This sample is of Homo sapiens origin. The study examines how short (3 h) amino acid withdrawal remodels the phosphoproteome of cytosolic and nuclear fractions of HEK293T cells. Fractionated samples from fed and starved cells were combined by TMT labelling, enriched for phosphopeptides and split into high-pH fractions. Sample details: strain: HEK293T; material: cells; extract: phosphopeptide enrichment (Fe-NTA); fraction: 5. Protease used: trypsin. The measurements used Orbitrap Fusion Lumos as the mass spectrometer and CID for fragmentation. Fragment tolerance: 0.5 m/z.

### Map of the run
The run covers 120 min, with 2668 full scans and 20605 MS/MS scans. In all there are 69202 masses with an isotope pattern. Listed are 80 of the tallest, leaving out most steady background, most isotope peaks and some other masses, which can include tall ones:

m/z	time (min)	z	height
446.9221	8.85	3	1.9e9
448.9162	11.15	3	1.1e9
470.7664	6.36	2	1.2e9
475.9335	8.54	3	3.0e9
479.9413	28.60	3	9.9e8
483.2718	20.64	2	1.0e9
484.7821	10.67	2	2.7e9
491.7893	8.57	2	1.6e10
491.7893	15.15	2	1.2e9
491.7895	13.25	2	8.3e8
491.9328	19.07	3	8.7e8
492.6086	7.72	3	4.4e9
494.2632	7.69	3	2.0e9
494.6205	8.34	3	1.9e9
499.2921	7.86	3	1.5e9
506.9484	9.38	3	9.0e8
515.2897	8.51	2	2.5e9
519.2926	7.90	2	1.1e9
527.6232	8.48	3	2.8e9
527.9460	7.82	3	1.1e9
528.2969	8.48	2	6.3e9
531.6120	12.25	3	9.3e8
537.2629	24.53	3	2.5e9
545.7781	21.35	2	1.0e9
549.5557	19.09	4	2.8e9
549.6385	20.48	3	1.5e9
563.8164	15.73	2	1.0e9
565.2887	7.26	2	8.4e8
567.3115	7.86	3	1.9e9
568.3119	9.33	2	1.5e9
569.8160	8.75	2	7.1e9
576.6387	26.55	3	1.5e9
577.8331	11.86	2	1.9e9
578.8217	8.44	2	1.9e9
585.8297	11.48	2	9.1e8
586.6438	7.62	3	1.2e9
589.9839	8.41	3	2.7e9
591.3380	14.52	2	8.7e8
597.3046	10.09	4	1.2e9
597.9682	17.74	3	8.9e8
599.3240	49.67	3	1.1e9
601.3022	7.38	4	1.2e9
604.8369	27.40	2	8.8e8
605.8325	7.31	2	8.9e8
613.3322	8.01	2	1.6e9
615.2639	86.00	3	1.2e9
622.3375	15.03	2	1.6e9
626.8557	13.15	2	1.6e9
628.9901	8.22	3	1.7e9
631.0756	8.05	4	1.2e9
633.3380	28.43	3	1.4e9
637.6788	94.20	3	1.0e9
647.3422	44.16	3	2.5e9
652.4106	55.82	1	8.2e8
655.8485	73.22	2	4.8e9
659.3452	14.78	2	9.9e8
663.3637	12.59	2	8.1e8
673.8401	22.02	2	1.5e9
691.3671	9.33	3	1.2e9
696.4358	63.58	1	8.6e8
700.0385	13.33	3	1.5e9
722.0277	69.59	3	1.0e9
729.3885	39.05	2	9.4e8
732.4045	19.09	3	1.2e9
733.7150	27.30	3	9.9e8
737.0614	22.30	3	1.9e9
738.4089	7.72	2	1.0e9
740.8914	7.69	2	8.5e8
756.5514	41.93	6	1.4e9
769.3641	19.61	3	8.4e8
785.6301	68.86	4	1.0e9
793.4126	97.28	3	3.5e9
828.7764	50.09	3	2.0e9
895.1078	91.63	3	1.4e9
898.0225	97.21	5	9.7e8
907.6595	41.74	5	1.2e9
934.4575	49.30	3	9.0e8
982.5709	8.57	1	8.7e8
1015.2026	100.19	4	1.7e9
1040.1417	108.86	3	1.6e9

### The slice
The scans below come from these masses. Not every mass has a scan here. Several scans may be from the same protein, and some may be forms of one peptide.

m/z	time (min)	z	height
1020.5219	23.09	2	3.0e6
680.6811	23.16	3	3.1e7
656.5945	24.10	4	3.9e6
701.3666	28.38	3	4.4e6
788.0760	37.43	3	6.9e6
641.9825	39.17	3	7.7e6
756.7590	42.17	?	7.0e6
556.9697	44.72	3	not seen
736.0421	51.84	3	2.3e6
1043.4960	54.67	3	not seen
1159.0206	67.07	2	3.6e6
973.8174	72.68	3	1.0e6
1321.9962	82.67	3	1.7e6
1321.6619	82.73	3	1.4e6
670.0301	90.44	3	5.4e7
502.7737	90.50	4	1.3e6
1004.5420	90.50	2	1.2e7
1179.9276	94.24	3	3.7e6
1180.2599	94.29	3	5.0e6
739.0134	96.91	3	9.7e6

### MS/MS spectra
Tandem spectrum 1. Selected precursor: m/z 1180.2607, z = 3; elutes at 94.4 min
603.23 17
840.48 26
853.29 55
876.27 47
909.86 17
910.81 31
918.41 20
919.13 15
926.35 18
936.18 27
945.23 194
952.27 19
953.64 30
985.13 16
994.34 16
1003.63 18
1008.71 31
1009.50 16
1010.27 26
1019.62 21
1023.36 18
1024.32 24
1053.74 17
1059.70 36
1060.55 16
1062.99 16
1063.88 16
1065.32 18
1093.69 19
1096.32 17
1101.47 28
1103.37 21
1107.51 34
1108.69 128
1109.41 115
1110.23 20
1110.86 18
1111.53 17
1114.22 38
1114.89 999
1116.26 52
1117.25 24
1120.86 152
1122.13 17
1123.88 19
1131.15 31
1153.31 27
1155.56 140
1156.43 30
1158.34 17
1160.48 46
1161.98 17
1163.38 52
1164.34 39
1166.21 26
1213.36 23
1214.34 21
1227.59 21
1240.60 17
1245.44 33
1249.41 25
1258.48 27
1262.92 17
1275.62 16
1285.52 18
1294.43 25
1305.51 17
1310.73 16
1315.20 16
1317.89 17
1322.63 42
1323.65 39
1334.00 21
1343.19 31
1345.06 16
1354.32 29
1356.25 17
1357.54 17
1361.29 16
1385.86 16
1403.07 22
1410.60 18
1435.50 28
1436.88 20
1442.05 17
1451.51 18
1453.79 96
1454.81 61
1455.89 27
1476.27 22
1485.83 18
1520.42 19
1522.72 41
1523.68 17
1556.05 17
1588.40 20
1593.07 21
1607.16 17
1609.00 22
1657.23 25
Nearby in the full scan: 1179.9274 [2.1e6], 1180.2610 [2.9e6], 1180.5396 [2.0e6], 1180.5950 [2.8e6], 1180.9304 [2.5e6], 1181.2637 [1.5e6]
Peaks accounted for: 1114.89 [y8]; 1227.59 [y9 +L]; 1453.79 [y11 +PE]; 1108.69 [y15 2+]; 1343.19 [y20 2+]; 853.29 [b5]; 1322.63 [b10]; 840.48 [b11 2+ +K[TMT6plex]]; 1155.56 [b16 2+]; 1059.70 [y15-H3PO4 2+]; 1163.38 [b17-H3PO4 2+]; 1476.27 [b23-H3PO4 2+]; 1323.65 [b10 isotope]; 1454.81 [y11 isotope]
Likeliest peptide: [TMT6plex]-EEHLDVASPDK[TMT6plex]AS[Phospho]S[Phospho]PELPVSVENIK[TMT6plex] at M+1 [95%]

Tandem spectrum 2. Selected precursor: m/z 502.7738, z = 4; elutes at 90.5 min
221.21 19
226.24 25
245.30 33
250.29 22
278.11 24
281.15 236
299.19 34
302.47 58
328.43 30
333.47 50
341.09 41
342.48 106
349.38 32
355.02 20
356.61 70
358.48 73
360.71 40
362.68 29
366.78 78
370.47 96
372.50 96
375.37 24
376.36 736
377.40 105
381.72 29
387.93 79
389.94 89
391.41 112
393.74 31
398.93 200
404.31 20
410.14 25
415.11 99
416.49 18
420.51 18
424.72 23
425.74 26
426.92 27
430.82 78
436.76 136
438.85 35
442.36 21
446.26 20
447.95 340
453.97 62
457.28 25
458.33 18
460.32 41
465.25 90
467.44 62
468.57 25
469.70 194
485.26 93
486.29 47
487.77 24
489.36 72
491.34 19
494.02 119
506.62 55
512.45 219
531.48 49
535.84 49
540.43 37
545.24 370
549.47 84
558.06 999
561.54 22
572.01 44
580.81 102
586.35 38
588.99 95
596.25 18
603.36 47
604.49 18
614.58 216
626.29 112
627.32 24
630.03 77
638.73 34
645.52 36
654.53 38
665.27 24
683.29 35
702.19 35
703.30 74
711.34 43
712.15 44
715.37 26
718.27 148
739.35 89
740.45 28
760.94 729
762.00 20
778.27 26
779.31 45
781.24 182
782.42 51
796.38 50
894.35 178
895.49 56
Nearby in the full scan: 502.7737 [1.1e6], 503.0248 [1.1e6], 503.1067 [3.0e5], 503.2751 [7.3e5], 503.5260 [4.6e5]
Peaks accounted for: 376.36 [y1 +K[TMT6plex]]; 489.36 [y2 +I]; 603.36 [y3 +N]; 558.06 [y8 2+]; 614.58 [y9 2+ +L]; 781.24 [b5]; 894.35 [b6 +L]; 457.28 [b3-H3PO4]; 683.29 [b5-H3PO4]; 796.38 [b6-H3PO4]; 377.40 [y1 isotope]; 604.49 [y3 isotope]; 782.42 [b5 isotope]; 895.49 [b6 isotope]
Likeliest peptide: [TMT6plex]-ASS[Phospho]PELPVSVENIK[TMT6plex] [85%] / [TMT6plex]-AS[Phospho]SPELPVSVENIK[TMT6plex] [10%]
Same sequence; the site is what is uncertain.

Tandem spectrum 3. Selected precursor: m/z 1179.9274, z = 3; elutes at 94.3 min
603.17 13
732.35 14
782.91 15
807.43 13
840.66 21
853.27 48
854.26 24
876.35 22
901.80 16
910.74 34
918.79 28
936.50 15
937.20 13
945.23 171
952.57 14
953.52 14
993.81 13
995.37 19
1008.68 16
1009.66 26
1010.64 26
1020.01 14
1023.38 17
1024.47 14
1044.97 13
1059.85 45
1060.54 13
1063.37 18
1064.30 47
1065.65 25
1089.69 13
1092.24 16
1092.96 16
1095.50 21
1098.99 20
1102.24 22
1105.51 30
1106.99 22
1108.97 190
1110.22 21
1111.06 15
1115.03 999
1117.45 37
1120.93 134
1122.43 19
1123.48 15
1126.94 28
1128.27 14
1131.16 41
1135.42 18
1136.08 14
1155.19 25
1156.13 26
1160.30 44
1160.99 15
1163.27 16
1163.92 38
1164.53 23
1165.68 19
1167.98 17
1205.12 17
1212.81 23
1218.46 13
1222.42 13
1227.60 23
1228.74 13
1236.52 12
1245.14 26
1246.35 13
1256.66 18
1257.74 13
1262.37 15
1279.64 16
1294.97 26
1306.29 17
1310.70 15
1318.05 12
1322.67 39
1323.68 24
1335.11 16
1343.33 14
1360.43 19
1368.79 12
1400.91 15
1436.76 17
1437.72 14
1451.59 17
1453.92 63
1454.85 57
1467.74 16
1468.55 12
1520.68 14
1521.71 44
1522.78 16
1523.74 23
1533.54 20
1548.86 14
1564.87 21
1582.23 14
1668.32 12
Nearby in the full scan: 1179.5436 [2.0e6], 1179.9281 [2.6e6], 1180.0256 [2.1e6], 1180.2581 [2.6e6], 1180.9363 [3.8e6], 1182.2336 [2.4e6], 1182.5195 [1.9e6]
Peaks accounted for: 918.79 [y6]; 1115.03 [y8 +PV]; 1453.92 [y11 +PEL]; 1108.97 [y15 2+]; 1322.67 [b10]; 840.66 [b11 2+ +K[TMT6plex]]; 1156.13 [b16 2+]; 1059.85 [y15-H3PO4 2+]; 1117.45 [y16-H3PO4 2+]; 910.74 [b13-H3PO4 2+]; 1106.99 [b16-H3PO4 2+]; 1163.92 [b17-H3PO4 2+]; 1323.68 [b10 isotope]; 1454.85 [y11 isotope]
Likeliest peptide: [TMT6plex]-EEHLDVASPDK[TMT6plex]AS[Phospho]S[Phospho]PELPVSVENIK[TMT6plex] [95%]

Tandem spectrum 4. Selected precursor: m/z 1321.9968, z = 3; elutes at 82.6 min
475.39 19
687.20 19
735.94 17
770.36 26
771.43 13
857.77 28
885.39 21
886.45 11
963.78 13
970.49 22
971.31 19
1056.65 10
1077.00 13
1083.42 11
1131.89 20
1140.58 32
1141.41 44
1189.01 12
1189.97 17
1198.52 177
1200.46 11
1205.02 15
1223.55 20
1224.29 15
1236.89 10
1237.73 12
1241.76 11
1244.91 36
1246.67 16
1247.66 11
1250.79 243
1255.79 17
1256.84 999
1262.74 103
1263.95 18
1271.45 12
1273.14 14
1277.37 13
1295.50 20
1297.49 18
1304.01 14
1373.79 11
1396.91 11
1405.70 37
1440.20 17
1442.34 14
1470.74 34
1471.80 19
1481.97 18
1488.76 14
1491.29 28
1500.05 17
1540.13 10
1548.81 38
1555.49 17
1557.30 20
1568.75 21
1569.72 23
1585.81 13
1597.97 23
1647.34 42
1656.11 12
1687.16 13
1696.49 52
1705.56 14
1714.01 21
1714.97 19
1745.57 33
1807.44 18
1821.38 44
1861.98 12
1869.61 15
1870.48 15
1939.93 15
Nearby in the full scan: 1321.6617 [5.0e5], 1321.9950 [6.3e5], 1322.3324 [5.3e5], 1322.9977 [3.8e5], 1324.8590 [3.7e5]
Peaks accounted for: 1568.75 [y9]; 1597.97 [y21 2+]; 770.36 [b5]; 885.39 [b6 +D]; 1714.01 [b11]; 857.77 [b11 2+]; 1141.41 [b16 2+]; 1198.52 [b17 2+ +D]; 1405.70 [b19 2+ +GK[TMT6plex]]; 1470.74 [y9-H3PO4]; 1295.50 [y16-H2O 2+]; 1548.81 [y21-H3PO4 2+]; 1696.49 [b24-H3PO4 2+]; 771.43 [b5 isotope]; 1471.80 [y9-H3PO4 isotope]; 1569.72 [y9 isotope]; 1714.97 [b11 isotope]
Likeliest peptide: [TMT6plex]-NIVVDDITEQK[TMT6plex]PEPQ[Deamidated]DDGK[TMT6plex]S[Phospho]TES[Phospho]DVK[TMT6plex] [65%] / [TMT6plex]-NIVVDDITEQ[Deamidated]K[TMT6plex]PEPQDDGK[TMT6plex]S[Phospho]TES[Phospho]DVK[TMT6plex] [15%] / [TMT6plex]-NIVVDDITEQK[TMT6plex]PEPQDDGK[TMT6plex]S[Phospho]TES[Phospho]DVK[TMT6plex] at M+1 [5%]
A deamidated peptide is hard to tell from a heavier isotope of the unmodified one.

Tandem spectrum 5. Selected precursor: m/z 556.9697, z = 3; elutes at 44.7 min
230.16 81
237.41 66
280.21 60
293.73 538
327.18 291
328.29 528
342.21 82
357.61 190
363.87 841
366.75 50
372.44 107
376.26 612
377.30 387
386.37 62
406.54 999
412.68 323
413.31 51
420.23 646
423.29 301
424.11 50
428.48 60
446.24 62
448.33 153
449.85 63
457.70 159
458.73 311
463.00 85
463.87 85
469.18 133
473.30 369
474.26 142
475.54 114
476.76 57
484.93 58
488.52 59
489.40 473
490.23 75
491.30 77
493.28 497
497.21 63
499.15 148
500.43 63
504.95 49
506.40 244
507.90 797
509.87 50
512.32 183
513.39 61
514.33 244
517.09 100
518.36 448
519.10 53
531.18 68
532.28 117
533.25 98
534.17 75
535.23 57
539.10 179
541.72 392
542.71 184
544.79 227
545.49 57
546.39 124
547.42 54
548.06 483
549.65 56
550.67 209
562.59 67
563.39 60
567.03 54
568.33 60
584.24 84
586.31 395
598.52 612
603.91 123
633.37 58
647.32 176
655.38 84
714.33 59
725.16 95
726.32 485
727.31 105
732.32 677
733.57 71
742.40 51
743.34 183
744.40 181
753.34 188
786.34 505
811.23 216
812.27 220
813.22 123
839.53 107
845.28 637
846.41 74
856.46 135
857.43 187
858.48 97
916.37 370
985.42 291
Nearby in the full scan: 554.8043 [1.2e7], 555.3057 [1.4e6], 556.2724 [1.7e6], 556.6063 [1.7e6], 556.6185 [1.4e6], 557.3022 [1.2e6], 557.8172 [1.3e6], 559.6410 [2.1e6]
Peaks accounted for: 376.26 [y1 +K[TMT6plex]]; 489.40 [y2 +L]; 586.31 [y3 +P]; 753.34 [y4 +S[Phospho]]; 412.68 [y5 2+ +A]; 469.18 [y6 2+ +L]; 517.09 [b3 +[TMT6plex]-EGT]; 732.32 [b5 +SQ]; 366.75 [b5 2+]; 845.28 [b6 +L]; 423.29 [b6 2+]; 916.37 [b7 +A]; 458.73 [b7 2+]; 655.38 [y4-H3PO4]; 363.87 [y5-H3PO4 2+]; 839.53 [y6-H3PO4]; 499.15 [b3-H2O]; 714.33 [b5-H2O]; 985.42 [b8-H3PO4]; 493.28 [b8-H3PO4 2+]; 598.52 [b10-H3PO4 2+]; 490.23 [y2 isotope]; 846.41 [b6 isotope]
Likeliest peptide: [TMT6plex]-EGTSQLAS[Phospho]PLK[TMT6plex] [99%]

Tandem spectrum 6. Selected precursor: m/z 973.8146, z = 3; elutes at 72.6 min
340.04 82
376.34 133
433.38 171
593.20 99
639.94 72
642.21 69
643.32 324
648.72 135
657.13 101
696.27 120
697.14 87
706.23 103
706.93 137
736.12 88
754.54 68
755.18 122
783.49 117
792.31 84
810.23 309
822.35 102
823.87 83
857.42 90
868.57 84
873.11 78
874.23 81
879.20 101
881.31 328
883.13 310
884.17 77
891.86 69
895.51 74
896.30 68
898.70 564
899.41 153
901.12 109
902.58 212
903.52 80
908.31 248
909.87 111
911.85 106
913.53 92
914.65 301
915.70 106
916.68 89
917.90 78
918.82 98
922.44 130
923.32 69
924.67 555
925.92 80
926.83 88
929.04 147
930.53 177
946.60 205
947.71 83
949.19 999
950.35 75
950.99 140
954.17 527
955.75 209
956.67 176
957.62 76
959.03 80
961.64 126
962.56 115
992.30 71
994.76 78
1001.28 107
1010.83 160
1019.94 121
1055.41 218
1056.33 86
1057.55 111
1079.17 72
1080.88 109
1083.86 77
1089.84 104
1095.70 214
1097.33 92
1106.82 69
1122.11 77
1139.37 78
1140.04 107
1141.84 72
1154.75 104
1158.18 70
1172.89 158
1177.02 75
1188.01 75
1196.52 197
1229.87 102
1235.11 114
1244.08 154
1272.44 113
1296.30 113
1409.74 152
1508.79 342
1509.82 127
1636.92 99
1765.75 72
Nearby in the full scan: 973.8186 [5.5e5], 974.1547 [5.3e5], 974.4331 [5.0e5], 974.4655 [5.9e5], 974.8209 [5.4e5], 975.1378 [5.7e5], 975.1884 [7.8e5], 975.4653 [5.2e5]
Peaks accounted for: 376.34 [y1 +K[TMT6plex]]; 433.38 [y2 +G]; 643.32 [y4 +PI]; 881.31 [y6 +AS[Phospho]]; 1097.33 [y8 +SE]; 1154.75 [y9 +G]; 642.21 [y10 2+ +E]; 706.23 [y11 2+ +Q]; 822.35 [b5]; 1095.70 [b8 +SGE]; 1409.74 [b11 +NSL]; 1508.79 [b12 +V]; 755.18 [b12 2+]; 1636.92 [b13 +Q]; 1765.75 [b14 +E]; 883.13 [b14 2+]; 911.85 [b15 2+ +G]; 955.75 [b16 2+ +S]; 1019.94 [b17 2+ +E]; 1055.41 [b18 2+ +A]; 1139.37 [b19 2+ +S[Phospho]]; 1244.08 [b21 2+ +PI]; 783.49 [y6-H3PO4]; 946.60 [b16-H2O 2+]; 1235.11 [b21-H2O 2+]; 593.20 [b3 or y10-H3PO4 2+]; 810.23 [y5 or b13-H2O 2+]; 1509.82 [b12 isotope]
Likeliest peptide: [TMT6plex]-SIYTQSGENSLVQEGSEAS[Phospho]PIGK[TMT6plex] [99%]

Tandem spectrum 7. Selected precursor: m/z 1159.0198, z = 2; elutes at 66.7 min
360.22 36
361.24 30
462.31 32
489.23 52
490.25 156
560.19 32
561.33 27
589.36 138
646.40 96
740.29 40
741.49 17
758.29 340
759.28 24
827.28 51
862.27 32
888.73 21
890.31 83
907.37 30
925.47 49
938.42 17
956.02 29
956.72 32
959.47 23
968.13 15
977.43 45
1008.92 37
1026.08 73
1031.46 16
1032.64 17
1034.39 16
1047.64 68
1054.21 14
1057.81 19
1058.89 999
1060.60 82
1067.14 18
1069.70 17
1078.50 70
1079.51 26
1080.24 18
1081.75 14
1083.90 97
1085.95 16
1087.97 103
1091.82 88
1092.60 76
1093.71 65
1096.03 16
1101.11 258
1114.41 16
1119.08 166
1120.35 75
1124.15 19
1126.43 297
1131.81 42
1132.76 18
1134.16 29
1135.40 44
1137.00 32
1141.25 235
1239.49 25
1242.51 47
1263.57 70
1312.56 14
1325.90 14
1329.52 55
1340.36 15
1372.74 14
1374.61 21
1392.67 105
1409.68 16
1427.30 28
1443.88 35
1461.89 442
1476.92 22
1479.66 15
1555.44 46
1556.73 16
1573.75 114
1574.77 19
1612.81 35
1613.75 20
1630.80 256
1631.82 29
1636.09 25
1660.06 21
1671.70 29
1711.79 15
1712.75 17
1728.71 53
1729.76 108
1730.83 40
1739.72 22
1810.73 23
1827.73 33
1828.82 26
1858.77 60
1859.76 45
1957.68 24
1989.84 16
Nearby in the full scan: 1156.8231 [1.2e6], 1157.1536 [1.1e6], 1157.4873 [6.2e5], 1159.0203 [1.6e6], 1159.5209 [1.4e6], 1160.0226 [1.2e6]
Peaks accounted for: 360.22 [y3 +NAR]; 489.23 [y4 +E]; 560.19 [y5 +A]; 758.29 [y7 +PT]; 925.47 [y8 +S[Phospho]]; 1239.49 [y11 +GQE]; 1671.70 [y15]; 1728.71 [y16 +G]; 1827.73 [y17 +V]; 490.25 [b2 +[TMT6plex]-ME]; 589.36 [b3 +V]; 646.40 [b4 +G]; 890.31 [b6 +PF]; 977.43 [b7 +S]; 1078.50 [b8 +T]; 1135.40 [b9 +G]; 1263.57 [b10 +Q]; 1392.67 [b11 +E]; 1828.82 [b15]; 1957.68 [b16 +E]; 740.29 [y7-H2O]; 827.28 [y8-H3PO4]; 907.37 [y8-H2O]; 1242.51 [y12-H3PO4]; 1329.52 [y13-H3PO4]; 1573.75 [y15-H3PO4]; 1630.80 [y16-H3PO4]; 1729.76 [y17-H3PO4]; 1858.77 [y18-H3PO4]; 959.47 [b7-H2O]; 1060.60 [b8-H2O]; 1374.61 [b11-H2O]; 1739.72 [b14-H2O]; 1730.83 [b15-H3PO4]; 462.31 [a2]; 759.28 [y7 isotope]; 1079.51 [b8 isotope]; 1574.77 [y15-H3PO4 isotope]; 1631.82 [y16-H3PO4 isotope]
Likeliest peptide: [TMT6plex]-MEVGPFSTGQES[Phospho]PTAENAR [95%]

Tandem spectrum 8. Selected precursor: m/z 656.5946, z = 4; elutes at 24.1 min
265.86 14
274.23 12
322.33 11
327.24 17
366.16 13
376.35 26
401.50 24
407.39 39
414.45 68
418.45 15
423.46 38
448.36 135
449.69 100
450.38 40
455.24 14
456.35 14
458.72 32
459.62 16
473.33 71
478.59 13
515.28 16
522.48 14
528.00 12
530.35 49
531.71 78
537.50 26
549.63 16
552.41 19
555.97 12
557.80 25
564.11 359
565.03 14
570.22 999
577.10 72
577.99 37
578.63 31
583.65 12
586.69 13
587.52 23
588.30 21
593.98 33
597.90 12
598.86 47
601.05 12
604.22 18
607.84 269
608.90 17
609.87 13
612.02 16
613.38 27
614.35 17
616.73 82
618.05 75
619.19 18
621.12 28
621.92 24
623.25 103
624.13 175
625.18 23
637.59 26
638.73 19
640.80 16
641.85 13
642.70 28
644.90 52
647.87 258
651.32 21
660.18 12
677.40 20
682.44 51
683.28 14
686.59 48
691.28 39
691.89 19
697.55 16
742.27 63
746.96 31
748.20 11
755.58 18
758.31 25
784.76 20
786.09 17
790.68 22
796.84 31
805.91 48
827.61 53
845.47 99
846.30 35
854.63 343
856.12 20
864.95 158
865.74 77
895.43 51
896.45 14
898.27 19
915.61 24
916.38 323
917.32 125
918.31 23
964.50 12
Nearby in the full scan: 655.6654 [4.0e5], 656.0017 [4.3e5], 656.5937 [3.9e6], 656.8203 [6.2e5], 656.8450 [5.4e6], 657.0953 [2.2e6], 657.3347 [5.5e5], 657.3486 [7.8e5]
Peaks accounted for: 376.35 [y1 +K[TMT6plex]]; 530.35 [y3 +PG]; 895.43 [y6 +PTS[Phospho]]; 448.36 [y6 2+]; 854.63 [y11 2+]; 570.22 [y11 3+]; 758.31 [b5]; 845.47 [b6 +S]; 916.38 [b7 +A]; 864.95 [b12 2+]; 564.11 [y11-H2O 3+]; 846.30 [b6 isotope]; 896.45 [y6 isotope]; 917.32 [b7 isotope]
Likeliest peptide: [TMT6plex]-VGEQDSAPTQEK[TMT6plex]PTS[Phospho]PGK[TMT6plex] [95%]

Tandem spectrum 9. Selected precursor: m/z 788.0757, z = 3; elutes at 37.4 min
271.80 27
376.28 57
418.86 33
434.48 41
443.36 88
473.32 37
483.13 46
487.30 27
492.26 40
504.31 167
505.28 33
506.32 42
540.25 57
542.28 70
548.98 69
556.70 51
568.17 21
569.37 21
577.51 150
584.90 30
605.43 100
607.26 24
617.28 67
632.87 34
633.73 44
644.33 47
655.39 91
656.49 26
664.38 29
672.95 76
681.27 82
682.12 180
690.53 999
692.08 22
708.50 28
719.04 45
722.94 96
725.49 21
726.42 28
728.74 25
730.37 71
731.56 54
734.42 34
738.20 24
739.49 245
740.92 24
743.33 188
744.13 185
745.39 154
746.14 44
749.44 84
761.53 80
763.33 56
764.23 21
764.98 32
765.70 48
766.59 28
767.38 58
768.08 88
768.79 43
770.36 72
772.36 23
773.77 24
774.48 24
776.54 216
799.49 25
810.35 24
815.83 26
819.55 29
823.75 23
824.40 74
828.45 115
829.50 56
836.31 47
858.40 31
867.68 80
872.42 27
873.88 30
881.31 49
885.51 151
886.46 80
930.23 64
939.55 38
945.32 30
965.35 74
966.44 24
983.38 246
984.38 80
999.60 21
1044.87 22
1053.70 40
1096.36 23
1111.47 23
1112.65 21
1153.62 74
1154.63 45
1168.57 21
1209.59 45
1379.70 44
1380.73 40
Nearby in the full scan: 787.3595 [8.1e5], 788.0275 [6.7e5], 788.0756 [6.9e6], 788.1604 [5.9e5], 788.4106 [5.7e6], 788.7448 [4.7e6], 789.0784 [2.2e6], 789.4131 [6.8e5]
Peaks accounted for: 376.28 [y1 +K[TMT6plex]]; 504.31 [y2 +Q]; 617.28 [y3 +I]; 828.45 [y5 +PN]; 885.51 [y6 +G]; 999.60 [y7 +N]; 548.98 [y8 2+ +P]; 1153.62 [y9 +G]; 577.51 [y9 2+]; 473.32 [b2 +[TMT6plex]-RS]; 983.38 [b6]; 1209.59 [b8 +PE]; 605.43 [b8 2+]; 739.49 [b11 2+ +GPN]; 768.08 [b12 2+ +G]; 681.27 [y11-H2O 2+]; 542.28 [b3-H3PO4]; 271.80 [b3-H3PO4 2+]; 655.39 [b4-H3PO4]; 1111.47 [b8-H3PO4]; 1168.57 [b9-H3PO4]; 584.90 [b9-H3PO4 2+]; 719.04 [b12-H3PO4 2+]; 767.38 [b13-H3PO4 2+]; 824.40 [b14-H3PO4 2+]; 443.36 [b6-H3PO4 2+ or y6 2+]; 682.12 [b10 2+ or y11-NH3 2+]; 690.53 [y11 2+ or b11-H3PO4 2+]; 505.28 [y2 isotope]; 656.49 [b4-H3PO4 isotope]; 829.50 [y5 isotope]; 886.46 [y6 isotope]; 984.38 [b6 isotope]; 1154.63 [y9 isotope]
Likeliest peptide: [TMT6plex]-RSS[Phospho]ITEPEGPNGPNIQK[TMT6plex] [65%] / [TMT6plex]-RS[Phospho]SITEPEGPNGPNIQK[TMT6plex] [30%]
Same sequence; the site is what is uncertain.

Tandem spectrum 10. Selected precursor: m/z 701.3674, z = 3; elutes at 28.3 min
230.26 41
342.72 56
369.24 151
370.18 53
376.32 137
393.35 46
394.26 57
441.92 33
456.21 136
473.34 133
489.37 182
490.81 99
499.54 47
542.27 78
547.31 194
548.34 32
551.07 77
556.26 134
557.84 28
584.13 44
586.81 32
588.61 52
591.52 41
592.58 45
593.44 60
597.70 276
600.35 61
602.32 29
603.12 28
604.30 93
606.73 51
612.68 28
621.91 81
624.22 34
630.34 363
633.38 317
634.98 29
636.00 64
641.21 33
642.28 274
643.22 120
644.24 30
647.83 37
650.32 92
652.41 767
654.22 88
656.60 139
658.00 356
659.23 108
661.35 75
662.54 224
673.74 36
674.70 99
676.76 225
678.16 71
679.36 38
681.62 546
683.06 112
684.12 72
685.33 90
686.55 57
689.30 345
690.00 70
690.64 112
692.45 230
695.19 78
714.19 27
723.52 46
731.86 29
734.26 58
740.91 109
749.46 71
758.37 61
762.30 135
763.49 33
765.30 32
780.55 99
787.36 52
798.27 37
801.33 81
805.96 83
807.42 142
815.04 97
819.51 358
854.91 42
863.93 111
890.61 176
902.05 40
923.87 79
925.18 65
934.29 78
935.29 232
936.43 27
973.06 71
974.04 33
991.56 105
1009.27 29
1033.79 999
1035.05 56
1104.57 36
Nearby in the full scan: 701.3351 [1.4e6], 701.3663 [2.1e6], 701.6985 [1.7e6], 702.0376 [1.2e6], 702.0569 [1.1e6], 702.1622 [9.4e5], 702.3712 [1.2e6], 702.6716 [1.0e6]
Peaks accounted for: 376.32 [y1 +K[TMT6plex]]; 489.37 [y2 +L]; 604.30 [y3 +D]; 819.51 [y6 +GGT]; 890.61 [y7 +A]; 991.56 [y8 +T]; 654.22 [b3 +[TMT6plex]-RS[Phospho]T]; 456.21 [b5 2+ +QE]; 556.26 [b7 2+ +SL]; 642.28 [b9 2+ +TA]; 807.42 [b13 2+]; 863.93 [b14 2+ +L]; 342.72 [b4-H3PO4 2+]; 547.31 [b7-H2O 2+]; 557.84 [b8-H3PO4 2+]; 593.44 [b9-H3PO4 2+]; 633.38 [b9-H2O 2+]; 621.91 [b10-H3PO4 2+]; 650.32 [b11-H3PO4 2+]; 740.91 [b12-H2O 2+]; 758.37 [b13-H3PO4 2+]; 815.04 [b14-H3PO4 2+]
Likeliest peptide: [TMT6plex]-RS[Phospho]TQESLTAGGTDLK[TMT6plex] [80%] / [TMT6plex]-RST[Phospho]QESLTAGGTDLK[TMT6plex] [15%]
Same sequence; the site is what is uncertain.

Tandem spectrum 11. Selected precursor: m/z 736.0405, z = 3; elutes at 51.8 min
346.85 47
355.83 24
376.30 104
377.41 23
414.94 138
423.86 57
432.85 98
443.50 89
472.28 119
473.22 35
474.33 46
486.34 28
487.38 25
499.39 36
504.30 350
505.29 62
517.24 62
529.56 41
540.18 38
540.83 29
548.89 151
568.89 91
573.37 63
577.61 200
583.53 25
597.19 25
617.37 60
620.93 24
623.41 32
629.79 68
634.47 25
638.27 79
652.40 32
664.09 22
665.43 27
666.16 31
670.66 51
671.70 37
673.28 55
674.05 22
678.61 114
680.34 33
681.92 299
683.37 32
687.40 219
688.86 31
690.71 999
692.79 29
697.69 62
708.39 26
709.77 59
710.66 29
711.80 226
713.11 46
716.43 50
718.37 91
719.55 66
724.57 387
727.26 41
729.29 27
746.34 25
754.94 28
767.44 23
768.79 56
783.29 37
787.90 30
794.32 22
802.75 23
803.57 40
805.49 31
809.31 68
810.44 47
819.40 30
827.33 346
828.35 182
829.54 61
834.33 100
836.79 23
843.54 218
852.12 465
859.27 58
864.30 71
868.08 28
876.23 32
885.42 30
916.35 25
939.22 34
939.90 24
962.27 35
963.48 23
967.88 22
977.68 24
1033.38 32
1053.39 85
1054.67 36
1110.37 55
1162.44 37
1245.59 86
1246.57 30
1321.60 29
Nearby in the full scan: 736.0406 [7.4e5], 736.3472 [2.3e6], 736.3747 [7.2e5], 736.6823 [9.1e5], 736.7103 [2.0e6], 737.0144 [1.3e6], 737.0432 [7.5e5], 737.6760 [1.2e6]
Peaks accounted for: 376.30 [y1 +K[TMT6plex]]; 504.30 [y2 +Q]; 617.37 [y3 +I]; 414.94 [y5 2+ +PN]; 885.42 [y6 +G]; 443.50 [y6 2+]; 548.89 [y8 2+ +PN]; 577.61 [y9 2+ +G]; 690.71 [y11 2+ +PE]; 754.94 [y12 2+ +E]; 597.19 [b3 +[TMT6plex]-SS[Phospho]I]; 827.33 [b5 +TE]; 1053.39 [b7 +PE]; 1110.37 [b8 +G]; 1321.60 [b10 +PN]; 852.12 [b14 2+]; 809.31 [b5-H2O]; 377.41 [y1 isotope]; 505.29 [y2 isotope]; 828.35 [b5 isotope]
Likeliest peptide: [TMT6plex]-SS[Phospho]ITEPEGPNGPNIQK[TMT6plex] [80%] / [TMT6plex]-S[Phospho]SITEPEGPNGPNIQK[TMT6plex] [15%]
Same sequence; the site is what is uncertain.

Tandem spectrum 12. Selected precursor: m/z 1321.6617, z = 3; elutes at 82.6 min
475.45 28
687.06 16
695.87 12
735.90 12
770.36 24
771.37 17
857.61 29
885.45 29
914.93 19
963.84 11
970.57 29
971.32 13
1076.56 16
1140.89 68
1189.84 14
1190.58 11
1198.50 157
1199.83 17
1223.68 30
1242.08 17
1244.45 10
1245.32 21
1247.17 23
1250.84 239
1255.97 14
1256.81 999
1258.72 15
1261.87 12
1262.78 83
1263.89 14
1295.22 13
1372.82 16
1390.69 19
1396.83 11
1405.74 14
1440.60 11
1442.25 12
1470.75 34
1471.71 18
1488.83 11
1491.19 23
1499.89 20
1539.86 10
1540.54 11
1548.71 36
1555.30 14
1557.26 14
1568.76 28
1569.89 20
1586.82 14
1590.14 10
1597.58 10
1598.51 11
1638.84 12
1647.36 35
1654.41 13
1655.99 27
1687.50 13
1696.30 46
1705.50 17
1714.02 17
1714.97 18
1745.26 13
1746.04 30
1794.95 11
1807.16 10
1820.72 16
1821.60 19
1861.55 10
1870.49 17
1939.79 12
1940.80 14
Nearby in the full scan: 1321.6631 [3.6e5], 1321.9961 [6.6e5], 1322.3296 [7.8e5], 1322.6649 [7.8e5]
Peaks accounted for: 475.45 [y2 +VK[TMT6plex]]; 1568.76 [y9]; 770.36 [b5]; 885.45 [b6 +D]; 1140.89 [b16 2+]; 1198.50 [b17 2+ +D]; 1470.75 [y9-H3PO4]; 1491.19 [y20-H3PO4 2+]; 1548.71 [y21-H3PO4 2+]; 1471.71 [y9-H3PO4 isotope]; 1569.89 [y9 isotope]
Likeliest peptide: [TMT6plex]-NIVVDDITEQK[TMT6plex]PEPQDDGK[TMT6plex]S[Phospho]TES[Phospho]DVK[TMT6plex] [55%] / [TMT6plex]-NIVVDDITEQK[TMT6plex]PEPQDDGK[TMT6plex]S[Phospho]T[Phospho]ESDVK[TMT6plex] [30%] / [TMT6plex]-NIVVDDITEQK[TMT6plex]PEPQDDGK[TMT6plex]ST[Phospho]ES[Phospho]DVK[TMT6plex] [15%]
Same sequence; the site is what is uncertain.

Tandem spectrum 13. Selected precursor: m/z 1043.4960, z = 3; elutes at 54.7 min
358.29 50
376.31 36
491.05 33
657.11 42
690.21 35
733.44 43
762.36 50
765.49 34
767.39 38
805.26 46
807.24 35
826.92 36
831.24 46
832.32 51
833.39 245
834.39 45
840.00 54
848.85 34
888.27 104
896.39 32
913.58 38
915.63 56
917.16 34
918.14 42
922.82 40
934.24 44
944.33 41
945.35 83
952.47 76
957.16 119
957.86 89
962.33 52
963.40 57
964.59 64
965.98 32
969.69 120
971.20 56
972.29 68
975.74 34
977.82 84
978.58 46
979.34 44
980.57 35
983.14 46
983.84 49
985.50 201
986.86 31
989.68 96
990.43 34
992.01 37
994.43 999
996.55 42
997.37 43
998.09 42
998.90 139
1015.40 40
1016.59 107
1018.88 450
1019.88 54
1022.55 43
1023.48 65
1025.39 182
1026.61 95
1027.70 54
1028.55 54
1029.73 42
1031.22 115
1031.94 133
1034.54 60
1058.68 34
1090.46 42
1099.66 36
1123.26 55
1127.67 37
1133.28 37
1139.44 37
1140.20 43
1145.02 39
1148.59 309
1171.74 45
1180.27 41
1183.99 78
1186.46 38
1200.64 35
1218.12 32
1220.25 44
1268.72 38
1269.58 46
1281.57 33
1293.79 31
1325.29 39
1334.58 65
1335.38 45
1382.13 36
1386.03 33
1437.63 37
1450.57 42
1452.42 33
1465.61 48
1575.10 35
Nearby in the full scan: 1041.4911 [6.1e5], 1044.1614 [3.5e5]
Peaks accounted for: 690.21 [y5]; 1334.58 [y12]; 1465.61 [y13 +M]; 840.00 [y16 2+ +GGV]; 952.47 [y18 2+ +PQ]; 1148.59 [y21 2+ +PQS[Phospho]]; 1183.99 [y22 2+ +A]; 358.29 [b1 +[TMT6plex]-Q]; 762.36 [b5]; 833.39 [b6 +A]; 1058.68 [b8 +PQ]; 998.90 [b18 2+]; 1127.67 [b9-H3PO4]; 989.68 [b18-H2O 2+]; 834.39 [b6 isotope]; 1335.38 [y12 isotope]
Likeliest peptide: [TMT6plex]-QPPPLAPQS[Phospho]PQGGVMGGSNSNQQQQMR [90%]

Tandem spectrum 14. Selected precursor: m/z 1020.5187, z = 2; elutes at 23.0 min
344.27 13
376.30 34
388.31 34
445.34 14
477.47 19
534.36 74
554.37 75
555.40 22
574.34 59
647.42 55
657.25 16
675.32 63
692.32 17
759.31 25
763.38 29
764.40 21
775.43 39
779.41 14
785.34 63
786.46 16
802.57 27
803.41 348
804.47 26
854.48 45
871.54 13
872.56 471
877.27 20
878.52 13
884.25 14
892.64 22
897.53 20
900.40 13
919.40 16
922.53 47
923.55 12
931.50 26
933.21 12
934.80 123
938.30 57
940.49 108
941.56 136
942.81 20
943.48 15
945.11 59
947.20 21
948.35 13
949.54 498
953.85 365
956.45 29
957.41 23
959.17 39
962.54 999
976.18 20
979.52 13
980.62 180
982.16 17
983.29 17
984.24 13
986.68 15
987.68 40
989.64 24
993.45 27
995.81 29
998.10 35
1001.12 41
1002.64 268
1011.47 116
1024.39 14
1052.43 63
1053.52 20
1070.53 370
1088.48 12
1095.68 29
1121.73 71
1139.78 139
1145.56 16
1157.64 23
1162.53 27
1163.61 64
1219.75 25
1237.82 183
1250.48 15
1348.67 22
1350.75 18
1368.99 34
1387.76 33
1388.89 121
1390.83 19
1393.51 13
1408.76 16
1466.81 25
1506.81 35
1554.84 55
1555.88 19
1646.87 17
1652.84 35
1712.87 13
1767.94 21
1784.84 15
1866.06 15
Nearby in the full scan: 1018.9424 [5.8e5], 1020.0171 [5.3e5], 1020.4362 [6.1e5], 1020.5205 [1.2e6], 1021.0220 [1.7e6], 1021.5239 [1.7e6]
Peaks accounted for: 376.30 [y1 +K[TMT6plex]]; 534.36 [y3 +GT]; 872.56 [y6 +PQL]; 1237.82 [y9 +PTS[Phospho]]; 1466.81 [y11 +TQ]; 574.34 [b3 +[TMT6plex]-NTE]; 675.32 [b4 +T]; 803.41 [b5 +Q]; 1506.81 [b11]; 854.48 [y6-H2O]; 941.56 [y7-H3PO4]; 1139.78 [y9-H3PO4]; 1219.75 [y9-H2O]; 1348.67 [y10-NH3]; 785.34 [b5-H2O]; 1070.53 [b8-H3PO4]; 1408.76 [b11-H3PO4]; 1011.47 [precursor-H2O 2+]; 804.47 [b5 isotope]
Likeliest peptide: [TMT6plex]-NTETQPTS[Phospho]PQLGTK[TMT6plex] [95%]

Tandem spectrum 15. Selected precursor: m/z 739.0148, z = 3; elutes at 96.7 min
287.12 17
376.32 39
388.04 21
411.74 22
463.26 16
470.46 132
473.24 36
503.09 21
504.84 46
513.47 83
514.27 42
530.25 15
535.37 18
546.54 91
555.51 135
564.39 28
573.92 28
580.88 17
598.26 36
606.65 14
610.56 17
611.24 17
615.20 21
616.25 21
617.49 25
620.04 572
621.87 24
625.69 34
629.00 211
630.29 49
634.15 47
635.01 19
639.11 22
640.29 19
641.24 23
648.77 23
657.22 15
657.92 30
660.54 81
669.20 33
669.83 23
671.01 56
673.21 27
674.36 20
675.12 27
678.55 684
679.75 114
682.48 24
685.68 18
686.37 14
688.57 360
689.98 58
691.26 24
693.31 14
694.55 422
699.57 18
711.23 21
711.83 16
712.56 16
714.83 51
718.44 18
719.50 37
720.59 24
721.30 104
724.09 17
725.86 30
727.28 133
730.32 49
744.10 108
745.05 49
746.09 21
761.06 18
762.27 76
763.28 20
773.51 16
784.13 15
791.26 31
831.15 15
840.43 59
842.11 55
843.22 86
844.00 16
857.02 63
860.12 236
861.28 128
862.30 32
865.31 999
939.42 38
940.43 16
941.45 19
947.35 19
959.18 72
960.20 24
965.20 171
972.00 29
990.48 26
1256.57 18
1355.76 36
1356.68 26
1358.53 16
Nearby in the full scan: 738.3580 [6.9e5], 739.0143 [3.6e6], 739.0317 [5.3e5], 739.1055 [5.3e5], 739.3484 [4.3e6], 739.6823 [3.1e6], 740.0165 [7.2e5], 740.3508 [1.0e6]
Peaks accounted for: 388.04 [y3 +TS[Phospho]T]; 503.09 [y4 +D]; 634.15 [y5 +M]; 860.12 [y7 +PE]; 959.18 [y8 +V]; 711.23 [b5]; 840.43 [b6 +E]; 939.42 [b7 +V]; 470.46 [b7 2+]; 564.39 [b9 2+ +ST]; 629.00 [b10 2+ +E]; 1355.76 [b11 +V]; 678.55 [b11 2+]; 727.28 [b12 2+ +P]; 857.02 [b14 2+ +EM]; 965.20 [b16 2+ +DT]; 762.27 [y7-H3PO4]; 555.51 [b9-H2O 2+]; 620.04 [b10-H2O 2+]; 635.01 [y5 isotope]; 940.43 [b7 isotope]; 960.20 [y8 isotope]; 1356.68 [b11 isotope]
Likeliest peptide: [TMT6plex]-LAVPTEVSTEVPEMDTS[Phospho]T [75%] / [TMT6plex]-LAVPTEVSTEVPEMDTST[Phospho] [10%]
Same sequence; the site is what is uncertain.

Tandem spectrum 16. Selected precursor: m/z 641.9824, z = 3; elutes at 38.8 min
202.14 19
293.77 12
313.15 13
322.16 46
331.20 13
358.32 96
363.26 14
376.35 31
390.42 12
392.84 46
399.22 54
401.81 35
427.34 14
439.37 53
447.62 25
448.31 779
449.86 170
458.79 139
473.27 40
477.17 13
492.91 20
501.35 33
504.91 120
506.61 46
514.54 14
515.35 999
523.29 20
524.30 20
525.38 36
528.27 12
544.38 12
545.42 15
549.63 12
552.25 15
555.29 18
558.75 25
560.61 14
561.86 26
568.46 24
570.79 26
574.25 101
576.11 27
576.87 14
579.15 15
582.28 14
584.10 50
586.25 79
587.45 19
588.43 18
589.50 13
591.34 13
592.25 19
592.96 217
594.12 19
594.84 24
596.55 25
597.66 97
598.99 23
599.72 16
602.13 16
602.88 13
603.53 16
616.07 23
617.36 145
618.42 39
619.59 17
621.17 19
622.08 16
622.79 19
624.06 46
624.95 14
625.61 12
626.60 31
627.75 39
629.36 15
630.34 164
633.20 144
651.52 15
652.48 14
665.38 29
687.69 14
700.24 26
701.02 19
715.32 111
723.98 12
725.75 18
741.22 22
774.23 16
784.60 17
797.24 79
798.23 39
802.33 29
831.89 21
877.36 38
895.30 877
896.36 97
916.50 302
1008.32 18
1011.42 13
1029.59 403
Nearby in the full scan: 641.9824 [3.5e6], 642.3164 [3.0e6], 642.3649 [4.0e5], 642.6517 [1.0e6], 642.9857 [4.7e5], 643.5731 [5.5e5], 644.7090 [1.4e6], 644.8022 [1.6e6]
Peaks accounted for: 574.25 [y5]; 741.22 [y6 +S[Phospho]]; 895.30 [y8 +PG]; 448.31 [y8 2+]; 504.91 [y9 2+ +L]; 561.86 [y10 2+ +N]; 473.27 [b3 +[TMT6plex]-TAA]; 586.25 [b4 +L]; 715.32 [b5 +E]; 358.32 [b5 2+]; 802.33 [b6 +S]; 916.50 [b7 +N]; 458.79 [b7 2+]; 1029.59 [b8 +L]; 515.35 [b8 2+]; 831.89 [b14 2+]; 322.16 [y6-H3PO4 2+]; 700.24 [y7-H3PO4]; 399.22 [y8-H3PO4 2+]; 896.36 [y8 isotope]
Likeliest peptide: [TMT6plex]-TAALESNLPGS[Phospho]PNTSR [99%]

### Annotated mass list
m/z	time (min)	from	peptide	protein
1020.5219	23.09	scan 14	[TMT6plex]-NTETQPTS[Phospho]PQLGTK[TMT6plex]	BRD1
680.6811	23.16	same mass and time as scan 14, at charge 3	[TMT6plex]-NTETQPTS[Phospho]PQLGTK[TMT6plex]	BRD1
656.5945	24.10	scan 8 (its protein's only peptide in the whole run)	[TMT6plex]-VGEQDSAPTQEK[TMT6plex]PTS[Phospho]PGK[TMT6plex]	SORBS1 (rests on one peptide)
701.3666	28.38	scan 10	[TMT6plex]-RS[Phospho]TQESLTAGGTDLK[TMT6plex] (site uncertain)	LRRC41
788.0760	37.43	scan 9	[TMT6plex]-RSS[Phospho]ITEPEGPNGPNIQK[TMT6plex] (site uncertain)	TP53BP2
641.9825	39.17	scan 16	[TMT6plex]-TAALESNLPGS[Phospho]PNTSR	PLCH1
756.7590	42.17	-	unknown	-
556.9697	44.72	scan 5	[TMT6plex]-EGTSQLAS[Phospho]PLK[TMT6plex]	PLCH1
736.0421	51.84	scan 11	[TMT6plex]-SS[Phospho]ITEPEGPNGPNIQK[TMT6plex] (site uncertain)	TP53BP2
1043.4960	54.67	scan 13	[TMT6plex]-QPPPLAPQS[Phospho]PQGGVMGGSNSNQQQQMR	YAP1
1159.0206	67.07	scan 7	[TMT6plex]-MEVGPFSTGQES[Phospho]PTAENAR	LAS1L
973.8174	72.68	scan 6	[TMT6plex]-SIYTQSGENSLVQEGSEAS[Phospho]PIGK[TMT6plex]	LAS1L
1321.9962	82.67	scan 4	[TMT6plex]-NIVVDDITEQK[TMT6plex]PEPQ[Deamidated]DDGK[TMT6plex]S[Phospho]TES[Phospho]DVK[TMT6plex] (uncertain)	LAS1L
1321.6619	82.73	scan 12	[TMT6plex]-NIVVDDITEQK[TMT6plex]PEPQDDGK[TMT6plex]S[Phospho]TES[Phospho]DVK[TMT6plex] (site uncertain)	LAS1L
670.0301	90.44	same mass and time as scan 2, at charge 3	[TMT6plex]-ASS[Phospho]PELPVSVENIK[TMT6plex] (site uncertain)	L3MBTL2
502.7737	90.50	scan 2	[TMT6plex]-ASS[Phospho]PELPVSVENIK[TMT6plex] (site uncertain)	L3MBTL2
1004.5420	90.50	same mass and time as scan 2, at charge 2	[TMT6plex]-ASS[Phospho]PELPVSVENIK[TMT6plex] (site uncertain)	L3MBTL2
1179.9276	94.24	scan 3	[TMT6plex]-EEHLDVASPDK[TMT6plex]AS[Phospho]S[Phospho]PELPVSVENIK[TMT6plex]	L3MBTL2
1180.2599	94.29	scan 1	[TMT6plex]-EEHLDVASPDK[TMT6plex]AS[Phospho]S[Phospho]PELPVSVENIK[TMT6plex] at M+1	L3MBTL2
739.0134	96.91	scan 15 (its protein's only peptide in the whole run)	[TMT6plex]-LAVPTEVSTEVPEMDTS[Phospho]T (site uncertain)	ZNF593 (rests on one peptide)

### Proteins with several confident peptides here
- Scans 1, 2 and 3: 2 peptides of Lethal(3)malignant brain tumor-like protein 2 (L3MBTL2, Q969R5). These scans cover residues 676-700 of its 705 residues.
- Scans 4, 6, 7 and 12: 3 peptides of Ribosomal biogenesis protein LAS1L (LAS1L, Q9Y4W2). These scans cover residues 216-241, 505-527 and 606-624 of its 734 residues.
- Scans 5 and 16: 2 peptides of 1-phosphatidylinositol 4,5-bisphosphate phosphodiesterase eta-1 (PLCH1, Q4KWH8). These scans cover residues 1297-1312 and 1379-1389 of its 1693 residues.
- Scans 9 and 11: 2 peptides of Apoptosis-stimulating of p53 protein 2 (TP53BP2, Q13625). These scans cover residues 735-751 of its 1128 residues.